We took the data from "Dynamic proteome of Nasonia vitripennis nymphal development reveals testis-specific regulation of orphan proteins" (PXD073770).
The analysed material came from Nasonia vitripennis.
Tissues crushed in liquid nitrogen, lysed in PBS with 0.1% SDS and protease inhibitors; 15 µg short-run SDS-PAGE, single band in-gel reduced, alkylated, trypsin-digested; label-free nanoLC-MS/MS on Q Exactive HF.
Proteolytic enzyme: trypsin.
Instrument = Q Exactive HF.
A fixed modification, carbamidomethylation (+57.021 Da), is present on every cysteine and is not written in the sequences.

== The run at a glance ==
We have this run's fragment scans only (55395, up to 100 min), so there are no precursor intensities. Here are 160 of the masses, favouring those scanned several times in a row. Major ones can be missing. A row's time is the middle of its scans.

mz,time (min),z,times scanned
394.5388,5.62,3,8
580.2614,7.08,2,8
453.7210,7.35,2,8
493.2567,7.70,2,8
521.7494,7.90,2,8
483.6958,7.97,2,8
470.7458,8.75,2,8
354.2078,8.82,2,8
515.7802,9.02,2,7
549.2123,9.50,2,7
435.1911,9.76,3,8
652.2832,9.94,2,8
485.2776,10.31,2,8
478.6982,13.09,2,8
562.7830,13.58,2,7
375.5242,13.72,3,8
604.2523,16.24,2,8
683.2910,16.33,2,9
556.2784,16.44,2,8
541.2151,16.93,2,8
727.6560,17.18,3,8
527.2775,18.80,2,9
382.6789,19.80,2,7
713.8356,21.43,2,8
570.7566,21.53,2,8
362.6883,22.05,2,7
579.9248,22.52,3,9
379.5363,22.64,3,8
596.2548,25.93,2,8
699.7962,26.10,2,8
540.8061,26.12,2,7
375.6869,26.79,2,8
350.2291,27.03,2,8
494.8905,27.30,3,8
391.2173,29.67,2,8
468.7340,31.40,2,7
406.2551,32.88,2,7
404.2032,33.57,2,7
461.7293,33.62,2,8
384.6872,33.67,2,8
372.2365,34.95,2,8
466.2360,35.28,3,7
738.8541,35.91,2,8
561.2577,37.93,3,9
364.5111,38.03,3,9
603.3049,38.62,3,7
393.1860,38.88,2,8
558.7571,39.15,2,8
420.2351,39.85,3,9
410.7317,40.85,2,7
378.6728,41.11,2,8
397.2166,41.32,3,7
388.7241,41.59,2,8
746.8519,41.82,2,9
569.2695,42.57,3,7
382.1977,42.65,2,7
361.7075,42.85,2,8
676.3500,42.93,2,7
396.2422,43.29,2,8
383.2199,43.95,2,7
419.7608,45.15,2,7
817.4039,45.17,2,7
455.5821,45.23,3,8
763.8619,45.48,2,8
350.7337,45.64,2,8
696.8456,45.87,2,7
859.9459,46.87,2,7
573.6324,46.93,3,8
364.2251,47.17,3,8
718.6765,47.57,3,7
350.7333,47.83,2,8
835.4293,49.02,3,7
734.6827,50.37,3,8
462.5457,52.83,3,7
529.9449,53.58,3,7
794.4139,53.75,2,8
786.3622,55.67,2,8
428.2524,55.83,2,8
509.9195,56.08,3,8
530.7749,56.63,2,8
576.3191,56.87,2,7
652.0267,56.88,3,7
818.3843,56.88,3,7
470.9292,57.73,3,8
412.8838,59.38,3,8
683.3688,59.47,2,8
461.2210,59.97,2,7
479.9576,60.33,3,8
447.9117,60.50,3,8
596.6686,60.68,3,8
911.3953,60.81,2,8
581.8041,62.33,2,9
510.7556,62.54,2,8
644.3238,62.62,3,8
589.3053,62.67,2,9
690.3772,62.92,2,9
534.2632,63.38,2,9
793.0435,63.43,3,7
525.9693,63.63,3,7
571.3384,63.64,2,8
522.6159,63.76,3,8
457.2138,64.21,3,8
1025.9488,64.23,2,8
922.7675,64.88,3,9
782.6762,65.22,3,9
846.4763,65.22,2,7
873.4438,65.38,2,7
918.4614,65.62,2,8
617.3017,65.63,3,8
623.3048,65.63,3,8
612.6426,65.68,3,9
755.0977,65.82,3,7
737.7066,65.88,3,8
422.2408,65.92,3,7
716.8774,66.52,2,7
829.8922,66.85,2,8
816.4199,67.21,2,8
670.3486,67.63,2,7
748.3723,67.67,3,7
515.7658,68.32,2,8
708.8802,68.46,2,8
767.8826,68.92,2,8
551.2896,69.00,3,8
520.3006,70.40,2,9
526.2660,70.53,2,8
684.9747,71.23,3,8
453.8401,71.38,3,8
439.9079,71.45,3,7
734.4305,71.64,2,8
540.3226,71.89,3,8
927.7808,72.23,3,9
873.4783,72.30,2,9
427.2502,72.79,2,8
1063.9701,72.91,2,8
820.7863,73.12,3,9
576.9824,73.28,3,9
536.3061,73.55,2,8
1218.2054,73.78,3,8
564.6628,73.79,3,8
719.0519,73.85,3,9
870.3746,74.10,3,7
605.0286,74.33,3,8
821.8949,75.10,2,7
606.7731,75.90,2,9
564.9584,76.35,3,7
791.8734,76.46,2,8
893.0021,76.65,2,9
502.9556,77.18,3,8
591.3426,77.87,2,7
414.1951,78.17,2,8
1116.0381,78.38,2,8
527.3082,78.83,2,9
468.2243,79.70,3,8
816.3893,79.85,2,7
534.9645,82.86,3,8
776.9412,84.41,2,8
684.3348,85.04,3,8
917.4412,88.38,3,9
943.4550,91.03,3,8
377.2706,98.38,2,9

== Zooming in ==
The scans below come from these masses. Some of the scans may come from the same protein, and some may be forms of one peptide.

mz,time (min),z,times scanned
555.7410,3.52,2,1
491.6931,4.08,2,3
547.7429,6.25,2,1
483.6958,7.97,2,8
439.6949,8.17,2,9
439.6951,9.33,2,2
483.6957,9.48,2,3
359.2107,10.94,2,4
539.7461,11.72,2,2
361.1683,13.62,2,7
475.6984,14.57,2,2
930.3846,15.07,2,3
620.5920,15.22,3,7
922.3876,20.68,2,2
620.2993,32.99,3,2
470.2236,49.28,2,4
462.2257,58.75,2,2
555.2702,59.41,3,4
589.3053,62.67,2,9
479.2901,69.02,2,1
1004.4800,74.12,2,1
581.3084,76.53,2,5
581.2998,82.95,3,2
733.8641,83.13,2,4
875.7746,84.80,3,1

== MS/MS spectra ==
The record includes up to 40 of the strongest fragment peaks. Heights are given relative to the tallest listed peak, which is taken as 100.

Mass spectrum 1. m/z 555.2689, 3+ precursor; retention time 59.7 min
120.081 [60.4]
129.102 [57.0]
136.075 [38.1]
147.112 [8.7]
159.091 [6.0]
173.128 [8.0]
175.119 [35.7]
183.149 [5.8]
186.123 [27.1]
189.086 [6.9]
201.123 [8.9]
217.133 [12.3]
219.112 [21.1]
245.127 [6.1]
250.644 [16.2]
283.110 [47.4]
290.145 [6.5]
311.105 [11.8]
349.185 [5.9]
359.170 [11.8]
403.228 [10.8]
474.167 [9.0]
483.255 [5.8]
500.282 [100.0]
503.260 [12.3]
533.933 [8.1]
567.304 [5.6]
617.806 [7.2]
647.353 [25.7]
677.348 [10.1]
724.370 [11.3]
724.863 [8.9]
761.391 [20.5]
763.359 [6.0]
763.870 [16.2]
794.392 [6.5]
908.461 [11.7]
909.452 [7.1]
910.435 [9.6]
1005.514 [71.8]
Best candidate: M(+15.99)YYGKPFNFPIDR, probability 0.99
From: Uncharacterized protein (A0A7M7TCF4)
Assignments: 500.282 = y4, 1005.514 = y8, 120.081 = imm. F, 283.110 = a2, 136.075 = imm. Y, 175.119 = y1, 186.123 = internal GK, 647.353 = y5, 761.391 = y6, 250.644 = y4²⁺, 503.260 = y8²⁺, 217.133 = internal PF-CO, 311.105 = b2, 359.170 = internal PFN, 908.461 = y7, 403.228 = y3, 677.348 = y11²⁺, 474.167 = b3, 533.933 = parent-CH4SO³⁺, 290.145 = y2, 245.127 = internal PF, 349.185 = internal YGK, 483.255 = y4-NH3, 567.304 = y9²⁺

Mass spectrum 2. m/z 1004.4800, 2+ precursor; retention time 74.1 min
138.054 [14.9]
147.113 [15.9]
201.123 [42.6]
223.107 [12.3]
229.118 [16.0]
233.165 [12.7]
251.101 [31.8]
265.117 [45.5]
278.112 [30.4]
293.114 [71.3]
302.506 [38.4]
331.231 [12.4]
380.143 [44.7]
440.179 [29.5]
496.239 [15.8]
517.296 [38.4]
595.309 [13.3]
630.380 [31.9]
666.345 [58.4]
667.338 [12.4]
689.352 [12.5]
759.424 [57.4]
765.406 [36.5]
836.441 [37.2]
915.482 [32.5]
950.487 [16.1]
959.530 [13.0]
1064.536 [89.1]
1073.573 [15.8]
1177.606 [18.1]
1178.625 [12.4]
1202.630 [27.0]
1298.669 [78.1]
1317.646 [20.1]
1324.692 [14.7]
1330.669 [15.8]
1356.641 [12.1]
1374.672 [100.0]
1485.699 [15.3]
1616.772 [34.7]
Best candidate: DLYNQGDENTVEIADAIK, probability 0.99
From: Uncharacterized protein (A0A7M7QVH2)
Assignments: 1374.672 = y13, 759.424 = y7, 201.123 = a2, 517.296 = y5, 1616.772 = y15, 630.380 = y6, 1202.630 = y11, 1317.646 = y12, 229.118 = b2, 147.113 = y1, 1073.573 = y10, 1485.699 = y14-NH3, 959.530 = y9, 331.231 = y3, 1356.641 = y13-H2O

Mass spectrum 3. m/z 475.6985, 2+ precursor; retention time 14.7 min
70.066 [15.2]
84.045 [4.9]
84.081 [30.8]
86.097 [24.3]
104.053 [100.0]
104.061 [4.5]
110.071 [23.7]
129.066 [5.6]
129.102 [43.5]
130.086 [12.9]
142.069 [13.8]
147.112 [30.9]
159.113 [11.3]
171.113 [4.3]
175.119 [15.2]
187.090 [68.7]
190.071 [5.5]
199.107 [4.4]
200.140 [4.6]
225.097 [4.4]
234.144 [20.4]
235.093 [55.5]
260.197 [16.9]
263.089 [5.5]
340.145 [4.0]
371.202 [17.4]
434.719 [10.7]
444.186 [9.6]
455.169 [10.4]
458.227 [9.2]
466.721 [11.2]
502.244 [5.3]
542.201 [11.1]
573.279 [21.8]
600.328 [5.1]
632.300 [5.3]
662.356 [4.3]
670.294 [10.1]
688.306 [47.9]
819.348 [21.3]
Best candidate: MMDAMHSK, probability 0.99
From: Uncharacterized protein (A0A7M7TCF4)
Assignments: 104.053 = imm. M, 235.093 = a2, 688.306 = y6, 129.102 = y1-H2O, 147.112 = y1, 84.081 = imm. K-NH3, 110.071 = imm. H, 573.279 = y5, 819.348 = y7, 234.144 = y2, 371.202 = y3, 130.086 = y1-NH3, 455.169 = internal DAMH, 670.294 = y6-H2O, 263.089 = b2, 502.244 = y4, 225.097 = internal HS, 340.145 = internal AMH

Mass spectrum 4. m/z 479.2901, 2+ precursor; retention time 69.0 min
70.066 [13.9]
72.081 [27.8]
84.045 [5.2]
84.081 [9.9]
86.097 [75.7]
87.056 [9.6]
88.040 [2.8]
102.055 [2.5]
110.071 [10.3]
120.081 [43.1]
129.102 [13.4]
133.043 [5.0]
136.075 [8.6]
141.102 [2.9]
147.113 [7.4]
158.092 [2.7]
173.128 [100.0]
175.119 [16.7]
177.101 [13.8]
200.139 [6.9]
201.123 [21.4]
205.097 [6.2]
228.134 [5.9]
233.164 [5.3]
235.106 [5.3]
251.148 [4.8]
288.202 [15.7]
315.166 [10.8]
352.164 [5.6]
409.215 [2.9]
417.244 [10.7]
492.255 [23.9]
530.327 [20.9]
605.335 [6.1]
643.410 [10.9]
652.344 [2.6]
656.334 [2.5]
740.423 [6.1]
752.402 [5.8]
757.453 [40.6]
Best candidate: SINLLELR, probability 0.99
From: Uncharacterized protein (A0A7M7QVH2)
Assignments: 173.128 = a2, 86.097 = imm. L/I, 757.453 = y6, 201.123 = b2, 530.327 = y4, 175.119 = y1, 288.202 = y2, 643.410 = y5, 315.166 = b3, 417.244 = y3, 87.056 = imm. N, 200.139 = internal IN-CO, 740.423 = y6-NH3, 228.134 = internal IN, 84.045 = imm. E-H2O, 158.092 = y1-NH3, 102.055 = imm. E

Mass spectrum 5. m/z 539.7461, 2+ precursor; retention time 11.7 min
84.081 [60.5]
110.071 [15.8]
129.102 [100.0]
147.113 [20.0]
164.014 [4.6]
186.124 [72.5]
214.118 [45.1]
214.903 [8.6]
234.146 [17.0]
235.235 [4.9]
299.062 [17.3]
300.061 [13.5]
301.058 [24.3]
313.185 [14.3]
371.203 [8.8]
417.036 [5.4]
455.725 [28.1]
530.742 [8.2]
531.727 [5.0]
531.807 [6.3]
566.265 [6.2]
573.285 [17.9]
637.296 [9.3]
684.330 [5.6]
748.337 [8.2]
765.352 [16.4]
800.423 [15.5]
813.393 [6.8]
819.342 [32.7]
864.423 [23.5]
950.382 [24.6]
Relative to scan 3, this peptide measures about 128.10 Da heavier. Recurring here: that scan's y1, y2, y3, y5 and y7.
Best candidate: KMMDAMHSK, probability 0.99
From: Uncharacterized protein (A0A7M7TCF4)
Assignments: 129.102 = y1-H2O, 84.081 = imm. K-NH3, 819.342 = y7, 950.382 = y8, 147.113 = y1, 573.285 = y5, 234.146 = y2, 110.071 = imm. H, 371.203 = y3, 530.742 = parent-H2O²⁺
Probable second peptide in the scan: NVVQAGQSM(+15.99)K (2+), giving 214.118 = b2, 313.185 = b3, 637.296 = y6, 765.352 = y7, 864.423 = y8

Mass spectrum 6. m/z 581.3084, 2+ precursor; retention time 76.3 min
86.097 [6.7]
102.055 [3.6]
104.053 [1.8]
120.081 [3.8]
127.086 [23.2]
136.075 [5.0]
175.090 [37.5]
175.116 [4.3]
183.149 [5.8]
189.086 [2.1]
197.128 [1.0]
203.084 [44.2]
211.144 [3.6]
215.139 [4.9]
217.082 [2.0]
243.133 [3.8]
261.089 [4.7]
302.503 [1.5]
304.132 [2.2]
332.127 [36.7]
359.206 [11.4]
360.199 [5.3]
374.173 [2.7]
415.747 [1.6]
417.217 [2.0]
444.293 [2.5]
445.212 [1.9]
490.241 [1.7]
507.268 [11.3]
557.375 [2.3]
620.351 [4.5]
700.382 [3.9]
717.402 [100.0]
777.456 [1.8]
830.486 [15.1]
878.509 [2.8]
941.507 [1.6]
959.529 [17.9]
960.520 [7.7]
Best candidate: AMELPIFGQR, probability 0.99
From: Uncharacterized protein (A0A7M7TCF4)
Assignments: 717.402 = y6, 203.084 = b2, 175.090 = a2, 332.127 = b3, 959.529 = y8, 830.486 = y7, 359.206 = y6²⁺, 507.268 = y4, 86.097 = imm. L/I, 183.149 = internal LP-CO, 360.199 = y3, 215.139 = internal EL-CO, 261.089 = internal ME, 620.351 = y5, 700.382 = y6-NH3, 120.081 = imm. F, 243.133 = internal EL, 211.144 = internal LP, 102.055 = imm. E, 374.173 = internal MEL, 304.132 = a3, 417.217 = a4, 445.212 = b4, 104.053 = imm. M, 490.241 = y4-NH3, 415.747 = y7²⁺

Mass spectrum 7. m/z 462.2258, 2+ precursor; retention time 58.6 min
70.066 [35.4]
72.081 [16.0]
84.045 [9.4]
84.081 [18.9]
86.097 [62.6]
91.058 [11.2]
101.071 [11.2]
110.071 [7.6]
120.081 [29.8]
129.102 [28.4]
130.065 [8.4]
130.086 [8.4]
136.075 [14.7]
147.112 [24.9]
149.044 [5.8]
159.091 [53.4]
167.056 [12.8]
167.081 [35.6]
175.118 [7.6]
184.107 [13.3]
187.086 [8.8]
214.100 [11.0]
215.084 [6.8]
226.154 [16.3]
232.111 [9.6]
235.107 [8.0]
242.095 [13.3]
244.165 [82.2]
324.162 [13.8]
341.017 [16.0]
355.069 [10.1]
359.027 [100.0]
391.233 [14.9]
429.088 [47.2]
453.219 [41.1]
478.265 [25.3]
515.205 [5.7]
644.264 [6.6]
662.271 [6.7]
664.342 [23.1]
Best candidate: QMWSFPK, probability 0.99
From: Uncharacterized protein (A0A7M7TCF4)
Assignments: 244.165 = y2, 159.091 = imm. W, 453.219 = parent-H2O²⁺, 70.066 = imm. P, 120.081 = imm. F, 129.102 = y1-H2O, 478.265 = y4, 147.112 = y1, 664.342 = y5, 84.081 = imm. K-NH3, 226.154 = y2-H2O, 391.233 = y3, 324.162 = y5-NH3²⁺, 242.095 = b2-H2O, 101.071 = a1, 232.111 = a2, 84.045 = imm. Q-NH3, 130.086 = y1-NH3, 235.107 = internal SF, 662.271 = b5-H2O, 515.205 = b4-H2O

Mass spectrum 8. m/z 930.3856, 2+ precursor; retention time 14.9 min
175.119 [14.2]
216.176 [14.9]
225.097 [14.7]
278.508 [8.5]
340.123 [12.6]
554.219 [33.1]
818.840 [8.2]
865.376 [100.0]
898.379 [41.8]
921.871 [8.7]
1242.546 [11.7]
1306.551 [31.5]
Best candidate: SHDVDGPQHEYM(+15.99)TGDR, probability 0.90
From: Uncharacterized protein (A0A7M7TCF4)
Assignments: 898.379 = parent-CH4SO²⁺, 554.219 = b5, 1306.551 = y11, 225.097 = b2, 175.119 = y1, 340.123 = b3, 1242.546 = y11-CH4SO, 921.871 = parent-NH3²⁺

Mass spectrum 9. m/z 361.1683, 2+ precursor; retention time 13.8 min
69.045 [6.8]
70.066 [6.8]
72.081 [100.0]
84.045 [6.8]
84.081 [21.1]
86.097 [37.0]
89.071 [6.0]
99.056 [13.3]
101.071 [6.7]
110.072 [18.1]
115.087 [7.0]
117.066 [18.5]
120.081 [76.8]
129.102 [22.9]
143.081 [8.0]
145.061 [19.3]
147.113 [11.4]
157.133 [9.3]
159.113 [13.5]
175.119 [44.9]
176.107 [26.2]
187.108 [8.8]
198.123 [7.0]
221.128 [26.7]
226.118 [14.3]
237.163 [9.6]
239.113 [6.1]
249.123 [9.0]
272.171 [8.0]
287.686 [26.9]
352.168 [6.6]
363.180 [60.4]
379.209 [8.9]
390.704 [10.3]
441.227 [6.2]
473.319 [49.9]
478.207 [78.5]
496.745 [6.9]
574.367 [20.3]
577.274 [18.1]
Best candidate: GSVDGMR, probability 0.95
From: Uncharacterized protein (A0A7M7TCF4)
Assignments: 72.081 = imm. V, 478.207 = y4, 363.180 = y3, 175.119 = y1, 145.061 = b2, 117.066 = a2, 577.274 = y5, 226.118 = b3-H2O, 159.113 = internal SV-CO, 187.108 = internal SV

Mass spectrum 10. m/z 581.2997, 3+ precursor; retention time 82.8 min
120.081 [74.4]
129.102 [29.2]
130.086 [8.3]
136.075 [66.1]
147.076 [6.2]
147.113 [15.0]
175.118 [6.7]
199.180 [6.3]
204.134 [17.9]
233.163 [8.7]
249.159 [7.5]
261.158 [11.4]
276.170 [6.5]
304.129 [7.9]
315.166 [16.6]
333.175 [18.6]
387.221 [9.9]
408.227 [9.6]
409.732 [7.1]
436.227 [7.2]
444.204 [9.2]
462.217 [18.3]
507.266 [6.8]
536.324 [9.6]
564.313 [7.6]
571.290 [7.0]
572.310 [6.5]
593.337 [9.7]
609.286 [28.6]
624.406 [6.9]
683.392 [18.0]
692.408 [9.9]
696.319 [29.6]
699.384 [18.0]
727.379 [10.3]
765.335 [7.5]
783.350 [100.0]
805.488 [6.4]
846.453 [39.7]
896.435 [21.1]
Best candidate: FKLFFYISSFEEGK, probability 0.99
From: Uncharacterized protein (A0A7M7TCF4)
Assignments: 783.350 = y7, 120.081 = imm. F, 136.075 = imm. Y, 846.453 = b6, 696.319 = y6, 129.102 = y1-H2O, 609.286 = y5, 896.435 = y8, 333.175 = y3, 462.217 = y4, 683.392 = b5, 204.134 = y2, 315.166 = y3-H2O, 147.113 = y1, 261.158 = internal LF, 408.227 = internal LFF, 536.324 = b4, 444.204 = y4-H2O, 233.163 = internal LF-CO, 130.086 = y1-NH3, 765.335 = y7-H2O, 571.290 = internal LFFY, 276.170 = b2

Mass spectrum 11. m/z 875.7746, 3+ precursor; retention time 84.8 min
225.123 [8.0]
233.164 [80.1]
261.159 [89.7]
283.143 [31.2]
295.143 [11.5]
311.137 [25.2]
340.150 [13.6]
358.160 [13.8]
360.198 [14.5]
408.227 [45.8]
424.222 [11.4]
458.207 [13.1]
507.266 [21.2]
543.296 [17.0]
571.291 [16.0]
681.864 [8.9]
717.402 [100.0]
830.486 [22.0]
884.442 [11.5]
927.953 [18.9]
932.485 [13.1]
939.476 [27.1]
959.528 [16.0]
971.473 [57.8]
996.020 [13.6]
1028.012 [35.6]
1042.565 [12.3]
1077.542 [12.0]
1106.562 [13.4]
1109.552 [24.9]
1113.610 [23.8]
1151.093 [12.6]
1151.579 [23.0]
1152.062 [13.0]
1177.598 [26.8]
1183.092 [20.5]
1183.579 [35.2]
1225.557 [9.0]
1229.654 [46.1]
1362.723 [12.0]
Relative to scan 6, the neutral mass is about 1463.70 Da heavier. The peaks in common include that scan's y3, y4, y6, y7 and y8.
Best candidate: LFFYISSFEEGKAM(+15.99)ELPIFGQR, probability 0.99
From: Uncharacterized protein (A0A7M7TCF4)
Assignments: 717.402 = y6, 261.159 = b2, 233.164 = a2, 971.473 = y17²⁺, 408.227 = b3, 1028.012 = y18²⁺, 283.143 = internal FY-CO, 939.476 = y17-CH4SO²⁺, 1177.598 = y10, 311.137 = internal FY, 1109.552 = y19²⁺, 830.486 = y7, 507.266 = y4, 927.953 = y16²⁺, 543.296 = a4, 571.291 = b4, 959.528 = y8, 360.198 = y3, 1106.562 = y9, 458.207 = internal FFY, 1042.565 = y9-CH4SO, 1077.542 = y19-CH4SO²⁺, 1362.723 = y12, 295.143 = internal FF, 884.442 = y15²⁺, 424.222 = internal FYI, 681.864 = y12²⁺

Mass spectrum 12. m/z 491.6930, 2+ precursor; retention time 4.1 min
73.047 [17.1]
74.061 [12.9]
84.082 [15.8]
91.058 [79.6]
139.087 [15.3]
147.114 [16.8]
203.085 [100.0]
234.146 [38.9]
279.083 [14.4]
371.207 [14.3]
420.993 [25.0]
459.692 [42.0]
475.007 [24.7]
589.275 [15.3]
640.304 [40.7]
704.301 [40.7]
Relative to scan 3, this peptide measures about 31.99 Da heavier. Shared peaks include scan 3's y1, y2 and y3.
Best candidate: MM(+15.99)DAM(+15.99)HSK, probability 0.50 / M(+15.99)MDAM(+15.99)HSK, probability 0.50
Too few site-determining ions to place the modification firmly.
From: Uncharacterized protein (A0A7M7TCF4)
Assignments, taking the likeliest candidate: 459.692 = parent-CH4SO²⁺, 640.304 = y6-CH4SO, 704.301 = y6, 234.146 = y2, 147.114 = y1, 84.082 = imm. K-NH3, 589.275 = y5, 279.083 = b2, 371.207 = y3

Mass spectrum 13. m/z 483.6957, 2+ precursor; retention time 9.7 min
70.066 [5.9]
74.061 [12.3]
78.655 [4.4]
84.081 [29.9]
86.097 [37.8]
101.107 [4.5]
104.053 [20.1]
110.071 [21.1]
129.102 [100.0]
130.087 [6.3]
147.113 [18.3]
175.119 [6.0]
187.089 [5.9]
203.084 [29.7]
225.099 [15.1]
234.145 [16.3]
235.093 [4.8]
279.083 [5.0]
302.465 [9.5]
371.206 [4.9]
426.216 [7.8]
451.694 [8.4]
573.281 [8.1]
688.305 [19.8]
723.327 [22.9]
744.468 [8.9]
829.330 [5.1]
Compared with scan 3, the neutral mass is about 15.99 Da heavier. The peaks in common include scan 3's y1, y2, y3, y5 and y6. Shifted by that mass: that scan's b2 to 279.083.
Best candidate: MM(+15.99)DAMHSK, probability 0.50 / M(+15.99)MDAMHSK, probability 0.50
Too few site-determining ions to place the modification firmly.
From: Uncharacterized protein (A0A7M7TCF4)
Assignments, taking the likeliest candidate: 129.102 = y1-H2O, 84.081 = imm. K-NH3, 110.071 = imm. H, 104.053 = imm. M, 688.305 = y6, 147.113 = y1, 234.145 = y2, 451.694 = parent-CH4SO²⁺, 573.281 = y5, 130.087 = y1-NH3, 279.083 = b2, 371.206 = y3, 101.107 = imm. K

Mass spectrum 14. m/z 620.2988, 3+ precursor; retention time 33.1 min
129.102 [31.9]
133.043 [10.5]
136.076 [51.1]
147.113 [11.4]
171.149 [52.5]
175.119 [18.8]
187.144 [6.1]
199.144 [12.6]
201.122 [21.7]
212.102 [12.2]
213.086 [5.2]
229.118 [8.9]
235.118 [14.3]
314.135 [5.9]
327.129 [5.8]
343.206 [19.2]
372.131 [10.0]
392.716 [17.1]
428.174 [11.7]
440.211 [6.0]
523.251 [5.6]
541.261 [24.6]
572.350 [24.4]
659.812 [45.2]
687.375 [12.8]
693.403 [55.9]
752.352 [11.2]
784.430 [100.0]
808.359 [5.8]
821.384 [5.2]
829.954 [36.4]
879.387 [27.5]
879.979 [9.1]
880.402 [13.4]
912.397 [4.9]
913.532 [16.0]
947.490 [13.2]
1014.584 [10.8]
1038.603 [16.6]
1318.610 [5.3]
Best candidate: TPDNLPNCYPDTKPAR, probability 0.99
From: Lipid droplet-associated hydrolase (A0A7M7QSA3)
Assignments: 784.430 = y7, 136.076 = imm. Y, 659.812 = y11²⁺, 541.261 = b5, 572.350 = y5, 343.206 = y3, 175.119 = y1, 392.716 = y7²⁺, 947.490 = y8, 687.375 = y6, 212.102 = internal PN, 428.174 = b4, 752.352 = b7, 133.043 = imm. C(cam), 372.131 = internal PNC, 440.211 = internal PDNL, 314.135 = b3, 327.129 = internal PDN, 523.251 = b5-H2O, 1318.610 = y11, 213.086 = internal PD, 912.397 = b8

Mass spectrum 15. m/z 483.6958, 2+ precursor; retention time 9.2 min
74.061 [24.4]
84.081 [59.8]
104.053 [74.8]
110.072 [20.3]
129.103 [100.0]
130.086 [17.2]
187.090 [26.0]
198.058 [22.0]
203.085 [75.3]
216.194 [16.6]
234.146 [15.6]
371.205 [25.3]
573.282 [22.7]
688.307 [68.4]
Against scan 3, this peptide measures about 15.99 Da heavier. Recurring here: that scan's y2, y3, y5 and y6.
Best candidate: M(+15.99)MDAMHSK, probability 0.55 / MM(+15.99)DAMHSK, probability 0.40
Too few site-determining ions to place the modification firmly.
From: Uncharacterized protein (A0A7M7TCF4)
Assignments, taking the likeliest candidate: 129.103 = y1-H2O, 203.085 = internal AM, 104.053 = imm. M, 688.307 = y6, 84.081 = imm. K-NH3, 371.205 = y3, 573.282 = y5, 110.072 = imm. H, 130.086 = y1-NH3, 234.146 = y2

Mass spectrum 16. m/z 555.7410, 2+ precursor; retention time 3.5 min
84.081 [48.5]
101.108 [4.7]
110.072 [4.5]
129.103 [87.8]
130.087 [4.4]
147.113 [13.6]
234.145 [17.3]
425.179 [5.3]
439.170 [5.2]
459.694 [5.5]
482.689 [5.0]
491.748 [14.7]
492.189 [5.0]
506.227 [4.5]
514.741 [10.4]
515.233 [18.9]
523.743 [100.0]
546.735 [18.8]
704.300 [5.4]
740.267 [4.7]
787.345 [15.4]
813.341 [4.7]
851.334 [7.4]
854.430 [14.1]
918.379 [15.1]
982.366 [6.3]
Against scan 5, this peptide measures about 31.99 Da heavier. Recurring here: scan 5's y1 and y2. Shifted by that mass: scan 5's y7 to 851.334, y8 to 982.366.
Best candidate: KMM(+15.99)DAM(+15.99)HSK, probability 0.95
From: Uncharacterized protein (A0A7M7TCF4)
Assignments: 523.743 = parent-CH4SO²⁺, 129.103 = y1-H2O, 84.081 = imm. K-NH3, 546.735 = parent-H2O²⁺, 234.145 = y2, 918.379 = y8-CH4SO, 147.113 = y1, 851.334 = y7, 982.366 = y8, 704.300 = y6, 439.170 = b7²⁺, 482.689 = b8²⁺, 740.267 = b6, 101.108 = a1, 110.072 = imm. H, 130.087 = y1-NH3

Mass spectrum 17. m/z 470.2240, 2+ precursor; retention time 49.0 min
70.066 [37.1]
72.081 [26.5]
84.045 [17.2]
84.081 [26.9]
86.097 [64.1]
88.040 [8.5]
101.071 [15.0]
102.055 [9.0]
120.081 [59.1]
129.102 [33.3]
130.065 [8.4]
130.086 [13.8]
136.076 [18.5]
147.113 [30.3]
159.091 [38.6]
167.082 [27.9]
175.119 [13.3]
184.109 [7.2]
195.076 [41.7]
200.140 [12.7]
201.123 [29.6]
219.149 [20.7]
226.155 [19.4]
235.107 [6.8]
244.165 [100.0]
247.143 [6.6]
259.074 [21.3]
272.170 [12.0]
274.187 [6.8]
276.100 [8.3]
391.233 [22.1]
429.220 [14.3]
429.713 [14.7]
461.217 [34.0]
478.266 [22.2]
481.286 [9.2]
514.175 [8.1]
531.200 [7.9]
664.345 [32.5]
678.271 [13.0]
Relative to scan 7, the neutral mass is about 16.00 Da heavier. The peaks in common include scan 7's y1, y2, y3, y4 and y5.
Best candidate: QM(+15.99)WSFPK, probability 0.99
From: Uncharacterized protein (A0A7M7TCF4)
Assignments: 244.165 = y2, 120.081 = imm. F, 159.091 = imm. W, 70.066 = imm. P, 461.217 = parent-H2O²⁺, 129.102 = y1-H2O, 664.345 = y5, 147.113 = y1, 84.081 = imm. K-NH3, 478.266 = y4, 391.233 = y3, 259.074 = b2-NH3, 226.155 = y2-H2O, 84.045 = imm. Q-NH3, 101.071 = a1, 130.086 = y1-NH3, 678.271 = b5-H2O, 276.100 = b2, 531.200 = b4-H2O, 235.107 = internal SF

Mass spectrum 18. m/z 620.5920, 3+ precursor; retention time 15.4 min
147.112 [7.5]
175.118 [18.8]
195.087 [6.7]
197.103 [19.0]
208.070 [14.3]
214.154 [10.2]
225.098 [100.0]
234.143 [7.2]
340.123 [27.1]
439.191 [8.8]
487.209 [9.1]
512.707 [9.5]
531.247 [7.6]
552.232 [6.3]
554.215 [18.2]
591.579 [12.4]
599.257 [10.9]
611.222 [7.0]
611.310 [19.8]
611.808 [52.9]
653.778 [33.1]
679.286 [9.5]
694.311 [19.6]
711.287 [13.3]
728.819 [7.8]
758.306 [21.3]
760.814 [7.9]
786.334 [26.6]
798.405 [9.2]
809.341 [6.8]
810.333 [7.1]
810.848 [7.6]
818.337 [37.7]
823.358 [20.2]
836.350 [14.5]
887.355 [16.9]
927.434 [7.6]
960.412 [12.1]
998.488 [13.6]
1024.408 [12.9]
The same neutral mass as scan 8, in a different charge state. The peaks in common include that scan's b2, b3, b5 and y1.
Best candidate: SHDVDGPQHEYM(+15.99)TGDR, probability 0.99
From: Uncharacterized protein (A0A7M7TCF4)
Assignments: 225.098 = b2, 818.337 = y14²⁺, 653.778 = y11²⁺, 340.123 = b3, 786.334 = y14-CH4SO²⁺, 758.306 = y6, 823.358 = y7-CH4SO, 694.311 = y6-CH4SO, 197.103 = a2, 175.118 = y1, 554.215 = b5, 887.355 = y7, 836.350 = b8, 711.287 = y12²⁺, 1024.408 = y8, 591.579 = y15³⁺, 960.412 = y8-CH4SO, 599.257 = parent-CH4SO³⁺, 512.707 = y8²⁺, 679.286 = y12-CH4SO²⁺, 487.209 = b9²⁺, 439.191 = b4, 760.814 = y13²⁺, 728.819 = y13-CH4SO²⁺, 531.247 = y5-CH4SO, 809.341 = y14-H2O²⁺

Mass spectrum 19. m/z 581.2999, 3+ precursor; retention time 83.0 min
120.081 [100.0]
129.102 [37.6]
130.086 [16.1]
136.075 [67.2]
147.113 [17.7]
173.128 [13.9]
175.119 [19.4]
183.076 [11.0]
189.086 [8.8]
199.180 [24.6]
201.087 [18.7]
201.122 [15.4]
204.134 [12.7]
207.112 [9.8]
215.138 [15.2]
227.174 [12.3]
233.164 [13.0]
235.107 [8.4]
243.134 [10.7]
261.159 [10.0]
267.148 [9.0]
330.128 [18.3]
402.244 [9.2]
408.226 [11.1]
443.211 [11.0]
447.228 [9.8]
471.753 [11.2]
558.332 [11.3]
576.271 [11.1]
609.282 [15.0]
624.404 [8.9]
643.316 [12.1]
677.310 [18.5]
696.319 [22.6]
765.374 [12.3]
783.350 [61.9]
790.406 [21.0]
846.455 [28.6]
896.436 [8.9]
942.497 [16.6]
The same precursor as scan 10 and at about the same time. Shared peaks include scan 10's b6, y1, y2, y5, y6, y7 and y8.
Best candidate: FKLFFYISSFEEGK, probability 0.98
From: Uncharacterized protein (A0A7M7TCF4)
Assignments: 120.081 = imm. F, 136.075 = imm. Y, 783.350 = y7, 129.102 = y1-H2O, 846.455 = b6, 696.319 = y6, 147.113 = y1, 130.086 = y1-NH3, 201.122 = internal IS, 609.282 = y5, 173.128 = internal IS-CO, 233.164 = internal LF-CO, 204.134 = y2, 408.226 = internal LFF, 261.159 = internal LF, 207.112 = internal SF-CO, 896.436 = y8, 235.107 = internal SF

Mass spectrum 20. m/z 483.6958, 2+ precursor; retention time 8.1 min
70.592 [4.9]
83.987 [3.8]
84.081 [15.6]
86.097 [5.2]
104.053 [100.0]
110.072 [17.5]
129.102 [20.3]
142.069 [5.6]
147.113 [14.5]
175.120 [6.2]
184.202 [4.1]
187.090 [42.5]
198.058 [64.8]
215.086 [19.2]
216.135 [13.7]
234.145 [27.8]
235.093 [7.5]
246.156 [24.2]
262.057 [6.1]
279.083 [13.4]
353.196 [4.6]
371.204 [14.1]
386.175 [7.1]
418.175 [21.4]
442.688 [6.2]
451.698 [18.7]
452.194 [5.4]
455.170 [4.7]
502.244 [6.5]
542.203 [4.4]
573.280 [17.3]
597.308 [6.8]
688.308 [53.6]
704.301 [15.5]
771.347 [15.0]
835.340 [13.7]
Against scan 3, this peptide measures about 15.99 Da heavier. Shared peaks include that scan's y1, y2, y3, y4, y5 and y6. Shifted by that mass: that scan's b2 to 279.083, y7 to 835.340.
Best candidate: MM(+15.99)DAMHSK, probability 0.99
From: Uncharacterized protein (A0A7M7TCF4)
Assignments: 104.053 = imm. M, 688.308 = y6, 234.145 = y2, 418.175 = y7²⁺, 129.102 = y1-H2O, 215.086 = b2-CH4SO, 451.698 = parent-CH4SO²⁺, 110.072 = imm. H, 573.280 = y5, 84.081 = imm. K-NH3, 771.347 = y7-CH4SO, 147.113 = y1, 371.204 = y3, 216.135 = y2-H2O, 835.340 = y7, 279.083 = b2, 386.175 = y7-CH4SO²⁺, 502.244 = y4, 455.170 = internal DAMH, 353.196 = y3-H2O

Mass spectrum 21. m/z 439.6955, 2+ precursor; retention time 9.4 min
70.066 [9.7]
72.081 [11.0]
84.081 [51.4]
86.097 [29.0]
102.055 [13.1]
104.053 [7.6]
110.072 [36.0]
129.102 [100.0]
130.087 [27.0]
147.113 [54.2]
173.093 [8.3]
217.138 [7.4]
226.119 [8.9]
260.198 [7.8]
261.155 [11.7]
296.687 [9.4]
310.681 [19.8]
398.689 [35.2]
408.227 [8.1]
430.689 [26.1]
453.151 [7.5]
Best candidate: EGM(+15.99)HFNK, probability 0.95
From: Uncharacterized protein (A0A7M7TCF4)
Assignments: 129.102 = y1-H2O, 147.113 = y1, 84.081 = imm. K-NH3, 110.072 = imm. H, 130.087 = y1-NH3, 430.689 = parent-H2O²⁺, 102.055 = a1, 261.155 = y2, 408.227 = y3, 104.053 = imm. M, 453.151 = b4-H2O

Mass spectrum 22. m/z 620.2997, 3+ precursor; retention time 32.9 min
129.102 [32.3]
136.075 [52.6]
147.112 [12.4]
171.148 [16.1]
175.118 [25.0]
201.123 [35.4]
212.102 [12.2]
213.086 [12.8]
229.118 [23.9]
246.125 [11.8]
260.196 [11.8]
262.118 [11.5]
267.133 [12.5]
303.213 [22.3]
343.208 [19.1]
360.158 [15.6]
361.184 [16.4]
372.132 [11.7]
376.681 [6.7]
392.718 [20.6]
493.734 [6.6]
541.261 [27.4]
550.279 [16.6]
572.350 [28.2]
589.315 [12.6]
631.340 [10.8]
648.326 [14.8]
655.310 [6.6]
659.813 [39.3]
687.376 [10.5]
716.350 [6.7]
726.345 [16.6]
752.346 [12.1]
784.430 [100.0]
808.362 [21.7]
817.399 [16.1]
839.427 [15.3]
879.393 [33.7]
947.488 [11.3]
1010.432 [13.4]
Same precursor as scan 14 and at about the same time. Recurring here: scan 14's y1, y3, y5, y6, y7, y7²⁺, y8 and y11²⁺.
Best candidate: TPDNLPNCYPDTKPAR, probability 0.99
From: Lipid droplet-associated hydrolase (A0A7M7QSA3)
Assignments: 784.430 = y7, 136.075 = imm. Y, 659.813 = y11²⁺, 572.350 = y5, 541.261 = b5, 175.118 = y1, 392.718 = y7²⁺, 343.208 = y3, 213.086 = internal PD, 212.102 = internal PN, 372.132 = internal PNC, 947.488 = y8, 687.376 = y6, 716.350 = y12²⁺

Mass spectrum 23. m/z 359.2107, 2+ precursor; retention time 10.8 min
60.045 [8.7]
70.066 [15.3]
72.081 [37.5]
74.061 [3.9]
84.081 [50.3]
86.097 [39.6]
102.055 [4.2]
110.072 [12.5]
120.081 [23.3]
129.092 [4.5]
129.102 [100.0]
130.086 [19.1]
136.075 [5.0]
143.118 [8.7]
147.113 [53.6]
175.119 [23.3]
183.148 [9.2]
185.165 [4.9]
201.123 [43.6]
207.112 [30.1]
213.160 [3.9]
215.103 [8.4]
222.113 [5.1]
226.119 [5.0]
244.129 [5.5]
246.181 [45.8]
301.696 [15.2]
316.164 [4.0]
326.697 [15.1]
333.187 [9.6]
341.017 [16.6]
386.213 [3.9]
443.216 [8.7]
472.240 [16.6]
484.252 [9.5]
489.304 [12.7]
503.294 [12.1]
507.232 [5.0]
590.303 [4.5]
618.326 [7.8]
Best candidate: no peptide assigned

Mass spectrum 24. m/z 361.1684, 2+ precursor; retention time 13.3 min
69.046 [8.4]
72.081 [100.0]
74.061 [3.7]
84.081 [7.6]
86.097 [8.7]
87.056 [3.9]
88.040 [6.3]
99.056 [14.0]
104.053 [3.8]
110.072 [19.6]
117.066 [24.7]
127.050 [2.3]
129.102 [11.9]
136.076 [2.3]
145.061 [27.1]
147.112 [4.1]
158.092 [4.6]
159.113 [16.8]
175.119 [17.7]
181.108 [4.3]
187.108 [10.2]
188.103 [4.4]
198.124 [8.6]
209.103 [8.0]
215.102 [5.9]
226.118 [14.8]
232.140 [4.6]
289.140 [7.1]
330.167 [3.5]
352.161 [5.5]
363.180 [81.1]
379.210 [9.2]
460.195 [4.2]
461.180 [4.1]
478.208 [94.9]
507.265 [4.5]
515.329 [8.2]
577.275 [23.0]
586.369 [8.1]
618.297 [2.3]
Same precursor as scan 9. The peaks in common include that scan's b2, y1, y3, y4 and y5.
Best candidate: GSVDGMR, probability 0.99
From: Uncharacterized protein (A0A7M7TCF4)
Assignments: 72.081 = imm. V, 478.208 = y4, 363.180 = y3, 145.061 = b2, 117.066 = a2, 577.275 = y5, 175.119 = y1, 159.113 = internal SV-CO, 226.118 = b3-H2O, 187.108 = internal SV, 289.140 = y5²⁺, 88.040 = imm. D, 215.102 = internal VD, 352.161 = parent-H2O²⁺, 158.092 = y1-NH3, 460.195 = y4-H2O, 461.180 = y4-NH3, 104.053 = imm. M, 127.050 = b2-H2O

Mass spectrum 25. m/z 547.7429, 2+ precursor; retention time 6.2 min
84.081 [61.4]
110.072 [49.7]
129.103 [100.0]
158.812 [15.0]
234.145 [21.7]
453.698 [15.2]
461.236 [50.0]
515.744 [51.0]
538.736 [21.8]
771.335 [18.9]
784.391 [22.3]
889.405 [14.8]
Best candidate: KMM(+15.99)DAMHSK, probability 0.25 / KM(+15.99)MDAMHSK, probability 0.20 / KMMDAM(+15.99)HSK, probability 0.10
Too few site-determining ions to place the modification firmly.
From: Uncharacterized protein (A0A7M7TCF4), if the peptide is right
Assignments, taking the likeliest candidate: 129.103 = y1-H2O, 84.081 = imm. K-NH3, 515.744 = parent-CH4SO²⁺, 110.072 = imm. H, 538.736 = parent-H2O²⁺, 234.145 = y2

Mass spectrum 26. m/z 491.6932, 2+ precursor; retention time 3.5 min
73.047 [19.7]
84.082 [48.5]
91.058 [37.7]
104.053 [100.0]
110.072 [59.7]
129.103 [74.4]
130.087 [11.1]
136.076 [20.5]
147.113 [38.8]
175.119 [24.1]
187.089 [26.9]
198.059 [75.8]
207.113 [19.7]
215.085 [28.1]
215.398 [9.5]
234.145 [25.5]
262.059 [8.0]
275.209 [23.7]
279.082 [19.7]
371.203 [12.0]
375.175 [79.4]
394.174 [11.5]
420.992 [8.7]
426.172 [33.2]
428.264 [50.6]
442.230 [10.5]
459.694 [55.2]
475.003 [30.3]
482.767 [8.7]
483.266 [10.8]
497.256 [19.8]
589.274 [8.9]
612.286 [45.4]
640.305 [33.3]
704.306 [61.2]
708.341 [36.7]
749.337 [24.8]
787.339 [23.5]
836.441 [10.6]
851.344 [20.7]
Against scan 20, this peptide measures about 15.99 Da heavier. Recurring here: scan 20's b2, y1, y2 and y3. Moved by the same mass, divided by the ion's charge: that scan's y5 to 589.274, y6 to 704.306, y7 to 851.344, y7²⁺ to 426.172.
Best candidate: MM(+15.99)DAM(+15.99)HSK, probability 0.99
From: Uncharacterized protein (A0A7M7TCF4)
Assignments: 104.053 = imm. M, 129.103 = y1-H2O, 704.306 = y6, 110.072 = imm. H, 459.694 = parent-CH4SO²⁺, 84.082 = imm. K-NH3, 147.113 = y1, 640.305 = y6-CH4SO, 426.172 = y7²⁺, 215.085 = b2-CH4SO, 234.145 = y2, 787.339 = y7-CH4SO, 851.344 = y7, 279.082 = b2, 371.203 = y3, 394.174 = y7-CH4SO²⁺, 130.087 = y1-NH3, 589.274 = y5

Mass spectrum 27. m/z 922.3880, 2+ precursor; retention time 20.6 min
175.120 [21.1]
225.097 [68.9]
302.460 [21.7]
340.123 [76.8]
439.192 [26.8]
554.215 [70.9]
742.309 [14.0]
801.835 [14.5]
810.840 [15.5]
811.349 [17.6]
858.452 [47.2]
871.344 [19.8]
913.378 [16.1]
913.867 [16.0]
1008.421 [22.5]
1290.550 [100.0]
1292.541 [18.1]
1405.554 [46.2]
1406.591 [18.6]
Compared with scan 18, the neutral mass is about 15.99 Da lighter. Recurring here: that scan's b2, b3, b4, b5 and y1. Shifted by that mass: that scan's y6 to 742.309, y8 to 1008.421.
Best candidate: SHDVDGPQHEYMTGDR, probability 0.90
From: Uncharacterized protein (A0A7M7TCF4)
Assignments: 1290.550 = y11, 340.123 = b3, 554.215 = b5, 225.097 = b2, 1405.554 = y12, 439.192 = b4, 1008.421 = y8, 175.120 = y1, 913.378 = parent-H2O²⁺, 913.867 = parent-NH3²⁺, 801.835 = y14-NH3²⁺, 742.309 = y6

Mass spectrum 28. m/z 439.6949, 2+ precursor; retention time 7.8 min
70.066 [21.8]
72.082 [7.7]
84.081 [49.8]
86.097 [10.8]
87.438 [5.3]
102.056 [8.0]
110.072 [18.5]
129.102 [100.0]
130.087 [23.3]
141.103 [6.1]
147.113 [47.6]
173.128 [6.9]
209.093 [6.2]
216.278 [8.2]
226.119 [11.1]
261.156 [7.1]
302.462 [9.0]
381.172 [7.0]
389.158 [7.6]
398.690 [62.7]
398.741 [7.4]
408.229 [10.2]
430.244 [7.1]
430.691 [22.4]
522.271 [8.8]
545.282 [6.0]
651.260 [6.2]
The same precursor as scan 21, but 2 min earlier. Recurring here: that scan's y1, y2 and y3.
Best candidate: EGM(+15.99)HFNK, probability 0.99
From: Uncharacterized protein (A0A7M7TCF4)
Assignments: 129.102 = y1-H2O, 84.081 = imm. K-NH3, 147.113 = y1, 130.087 = y1-NH3, 430.691 = parent-H2O²⁺, 110.072 = imm. H, 408.229 = y3, 102.056 = a1, 261.156 = y2, 545.282 = y4

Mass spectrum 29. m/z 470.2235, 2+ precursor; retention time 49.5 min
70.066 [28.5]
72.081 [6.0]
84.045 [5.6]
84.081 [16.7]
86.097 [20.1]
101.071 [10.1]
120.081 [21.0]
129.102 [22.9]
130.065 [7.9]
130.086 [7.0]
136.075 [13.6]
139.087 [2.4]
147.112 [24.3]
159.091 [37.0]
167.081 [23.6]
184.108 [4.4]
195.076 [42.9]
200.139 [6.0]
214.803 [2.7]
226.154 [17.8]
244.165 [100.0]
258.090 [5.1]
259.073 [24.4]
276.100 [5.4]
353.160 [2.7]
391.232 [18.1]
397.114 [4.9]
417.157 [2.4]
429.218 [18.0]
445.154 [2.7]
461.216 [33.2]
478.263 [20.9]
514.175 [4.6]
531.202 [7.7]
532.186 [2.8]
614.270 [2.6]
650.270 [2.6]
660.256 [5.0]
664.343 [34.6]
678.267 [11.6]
Same precursor as scan 17. Shared peaks include that scan's b2, y1, y2, y3, y4 and y5.
Best candidate: QM(+15.99)WSFPK, probability 0.99
From: Uncharacterized protein (A0A7M7TCF4)
Assignments: 244.165 = y2, 159.091 = imm. W, 664.343 = y5, 461.216 = parent-H2O²⁺, 70.066 = imm. P, 259.073 = b2-NH3, 147.112 = y1, 129.102 = y1-H2O, 120.081 = imm. F, 478.263 = y4, 391.232 = y3, 226.154 = y2-H2O, 84.081 = imm. K-NH3, 678.267 = b5-H2O, 101.071 = a1, 531.202 = b4-H2O, 130.086 = y1-NH3, 84.045 = imm. Q-NH3, 276.100 = b2, 258.090 = b2-H2O, 532.186 = b4-NH3, 445.154 = b3-NH3

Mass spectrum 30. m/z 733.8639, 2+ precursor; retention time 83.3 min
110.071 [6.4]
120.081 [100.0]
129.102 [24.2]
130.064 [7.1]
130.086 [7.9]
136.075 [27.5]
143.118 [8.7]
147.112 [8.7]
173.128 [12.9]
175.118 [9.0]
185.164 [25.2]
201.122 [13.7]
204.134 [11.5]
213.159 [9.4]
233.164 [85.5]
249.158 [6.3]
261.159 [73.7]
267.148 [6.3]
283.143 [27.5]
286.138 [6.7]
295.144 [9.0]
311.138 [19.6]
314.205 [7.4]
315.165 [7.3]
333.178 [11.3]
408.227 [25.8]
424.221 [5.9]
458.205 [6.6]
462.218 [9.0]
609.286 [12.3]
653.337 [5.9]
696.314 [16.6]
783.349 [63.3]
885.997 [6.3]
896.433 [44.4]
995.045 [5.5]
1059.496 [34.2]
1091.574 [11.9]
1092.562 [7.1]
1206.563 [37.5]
Compared with scan 10, this peptide measures about 275.16 Da lighter. Shared peaks include that scan's y1, y2, y3, y4, y5, y6, y7 and y8. Moved by the same mass: scan 10's b4 to 261.159 (b2 here), b5 to 408.227 (b3 here).
Best candidate: LFFYISSFEEGK, probability 0.99
From: Uncharacterized protein (A0A7M7TCF4)
Assignments: 120.081 = imm. F, 233.164 = a2, 261.159 = b2, 783.349 = y7, 896.433 = y8, 1206.563 = y10, 1059.496 = y9, 136.075 = imm. Y, 283.143 = internal FY-CO, 408.227 = b3, 129.102 = y1-H2O, 311.138 = internal FY, 696.314 = y6, 201.122 = internal IS, 173.128 = internal IS-CO, 609.286 = y5, 204.134 = y2, 333.178 = y3, 295.144 = internal FF, 462.218 = y4, 147.112 = y1, 130.086 = y1-NH3, 315.165 = y3-H2O, 458.205 = internal FFY, 267.148 = internal FF-CO, 424.221 = internal FYI

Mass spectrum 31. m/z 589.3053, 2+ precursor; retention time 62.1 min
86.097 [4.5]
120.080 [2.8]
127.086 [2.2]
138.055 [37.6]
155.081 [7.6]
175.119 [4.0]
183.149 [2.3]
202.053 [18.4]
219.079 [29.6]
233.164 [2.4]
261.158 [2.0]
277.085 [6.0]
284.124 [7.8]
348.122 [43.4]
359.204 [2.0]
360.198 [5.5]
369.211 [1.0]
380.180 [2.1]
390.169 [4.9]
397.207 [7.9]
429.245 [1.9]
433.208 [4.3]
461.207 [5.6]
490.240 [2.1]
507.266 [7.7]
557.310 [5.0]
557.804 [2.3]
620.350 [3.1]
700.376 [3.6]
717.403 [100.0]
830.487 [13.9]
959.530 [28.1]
Against scan 6, the neutral mass is about 15.99 Da heavier. The peaks in common include scan 6's y3, y4, y5, y6, y6²⁺, y7 and y8. Shifted by that mass: that scan's b2 to 219.079, b3 to 348.122, b4 to 461.207.
Best candidate: AM(+15.99)ELPIFGQR, probability 0.99
From: Uncharacterized protein (A0A7M7TCF4)
Assignments: 717.403 = y6, 348.122 = b3, 219.079 = b2, 959.530 = y8, 830.487 = y7, 397.207 = b4-CH4SO, 284.124 = b3-CH4SO, 507.266 = y4, 155.081 = b2-CH4SO, 277.085 = internal M(+15.99)E, 461.207 = b4, 360.198 = y3, 557.310 = parent-CH4SO²⁺, 390.169 = internal M(+15.99)EL, 86.097 = imm. L/I, 433.208 = a4, 175.119 = y1, 700.376 = y6-NH3, 620.350 = y5, 120.080 = imm. F, 233.164 = internal IF-CO, 490.240 = y4-NH3, 261.158 = internal IF, 359.204 = y6²⁺

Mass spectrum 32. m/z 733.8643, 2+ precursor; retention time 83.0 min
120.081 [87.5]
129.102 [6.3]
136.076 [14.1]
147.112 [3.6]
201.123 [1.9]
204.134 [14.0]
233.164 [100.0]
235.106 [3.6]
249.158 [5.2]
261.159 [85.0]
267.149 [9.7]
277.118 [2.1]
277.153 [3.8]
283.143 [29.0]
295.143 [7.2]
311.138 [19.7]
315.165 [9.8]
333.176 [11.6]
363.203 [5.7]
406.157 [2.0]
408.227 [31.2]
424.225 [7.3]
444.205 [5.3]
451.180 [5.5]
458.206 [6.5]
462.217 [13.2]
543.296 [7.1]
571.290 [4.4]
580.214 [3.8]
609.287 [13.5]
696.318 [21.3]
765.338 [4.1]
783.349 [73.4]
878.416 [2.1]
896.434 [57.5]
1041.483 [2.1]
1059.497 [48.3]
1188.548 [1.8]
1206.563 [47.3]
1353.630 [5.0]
The same precursor as scan 30 and at about the same time. The peaks in common include that scan's y3, y4, y5, y6, y7, y8, y9 and y10.
Best candidate: LFFYISSFEEGK, probability 0.99
From: Uncharacterized protein (A0A7M7TCF4)
Assignments: 233.164 = a2, 120.081 = imm. F, 261.159 = b2, 783.349 = y7, 896.434 = y8, 1059.497 = y9, 1206.563 = y10, 408.227 = b3, 283.143 = internal FY-CO, 696.318 = y6, 311.138 = internal FY, 136.076 = imm. Y, 204.134 = y2, 609.287 = y5, 462.217 = y4, 333.176 = y3, 315.165 = y3-H2O, 267.149 = internal FF-CO, 424.225 = internal FYI, 295.143 = internal FF, 543.296 = a4, 458.206 = internal FFY, 129.102 = y1-H2O, 451.180 = internal SSFE, 444.205 = y4-H2O, 249.158 = internal YI-CO, 1353.630 = y11, 571.290 = b4, 765.338 = y7-H2O, 277.153 = internal YI, 147.112 = y1, 235.106 = internal SF, 1041.483 = y9-H2O, 878.416 = y8-H2O, 277.118 = internal FE, 406.157 = internal FEE, 201.123 = internal IS, 1188.548 = y10-H2O

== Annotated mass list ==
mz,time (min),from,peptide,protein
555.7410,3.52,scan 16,KMM(+15.99)DAM(+15.99)HSK,Uncharacterized protein (A0A7M7TCF4)
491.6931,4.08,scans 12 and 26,MM(+15.99)DAM(+15.99)HSK,Uncharacterized protein (A0A7M7TCF4)
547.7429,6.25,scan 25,KMM(+15.99)DAMHSK (only a guess),"Uncharacterized protein (A0A7M7TCF4), if the peptide is right"
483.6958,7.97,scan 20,MM(+15.99)DAMHSK,Uncharacterized protein (A0A7M7TCF4)
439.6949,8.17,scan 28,EGM(+15.99)HFNK,Uncharacterized protein (A0A7M7TCF4)
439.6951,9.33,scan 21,EGM(+15.99)HFNK,Uncharacterized protein (A0A7M7TCF4)
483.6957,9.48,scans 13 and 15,M(+15.99)MDAMHSK (site uncertain),Uncharacterized protein (A0A7M7TCF4)
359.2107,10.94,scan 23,unknown,-
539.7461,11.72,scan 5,KMMDAMHSK,Uncharacterized protein (A0A7M7TCF4)
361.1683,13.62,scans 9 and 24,GSVDGMR,Uncharacterized protein (A0A7M7TCF4)
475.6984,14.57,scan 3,MMDAMHSK,Uncharacterized protein (A0A7M7TCF4)
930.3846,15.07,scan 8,SHDVDGPQHEYM(+15.99)TGDR,Uncharacterized protein (A0A7M7TCF4)
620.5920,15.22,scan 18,SHDVDGPQHEYM(+15.99)TGDR,Uncharacterized protein (A0A7M7TCF4)
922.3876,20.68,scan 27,SHDVDGPQHEYMTGDR,Uncharacterized protein (A0A7M7TCF4)
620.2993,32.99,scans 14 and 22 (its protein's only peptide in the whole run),TPDNLPNCYPDTKPAR,Lipid droplet-associated hydrolase (A0A7M7QSA3) (rests on one peptide)
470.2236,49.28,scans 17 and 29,QM(+15.99)WSFPK,Uncharacterized protein (A0A7M7TCF4)
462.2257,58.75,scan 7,QMWSFPK,Uncharacterized protein (A0A7M7TCF4)
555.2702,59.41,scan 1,M(+15.99)YYGKPFNFPIDR,Uncharacterized protein (A0A7M7TCF4)
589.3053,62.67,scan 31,AM(+15.99)ELPIFGQR,Uncharacterized protein (A0A7M7TCF4)
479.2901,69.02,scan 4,SINLLELR,Uncharacterized protein (A0A7M7QVH2)
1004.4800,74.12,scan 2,DLYNQGDENTVEIADAIK,Uncharacterized protein (A0A7M7QVH2)
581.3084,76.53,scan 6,AMELPIFGQR,Uncharacterized protein (A0A7M7TCF4)
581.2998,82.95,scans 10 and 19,FKLFFYISSFEEGK,Uncharacterized protein (A0A7M7TCF4)
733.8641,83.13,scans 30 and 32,LFFYISSFEEGK,Uncharacterized protein (A0A7M7TCF4)
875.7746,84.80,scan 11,LFFYISSFEEGKAM(+15.99)ELPIFGQR,Uncharacterized protein (A0A7M7TCF4)

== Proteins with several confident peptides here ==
- Scans 1, 3, 5, 6, 7, 8, 9, 10, 11, 12, 13, 15, 16, 17, 18, 19, 20, 21, 24, 26, 27, 28, 29, 30, 31 and 32: 11 peptides of Uncharacterized protein (A0A7M7TCF4). These scans cover residues 580-595, 599-621 and 628-671 of its 782 residues. Scan 25 may belong here too.
- Scans 2 and 4: 2 peptides of Uncharacterized protein (A0A7M7QVH2). These scans cover residues 550-575 of its 877 residues.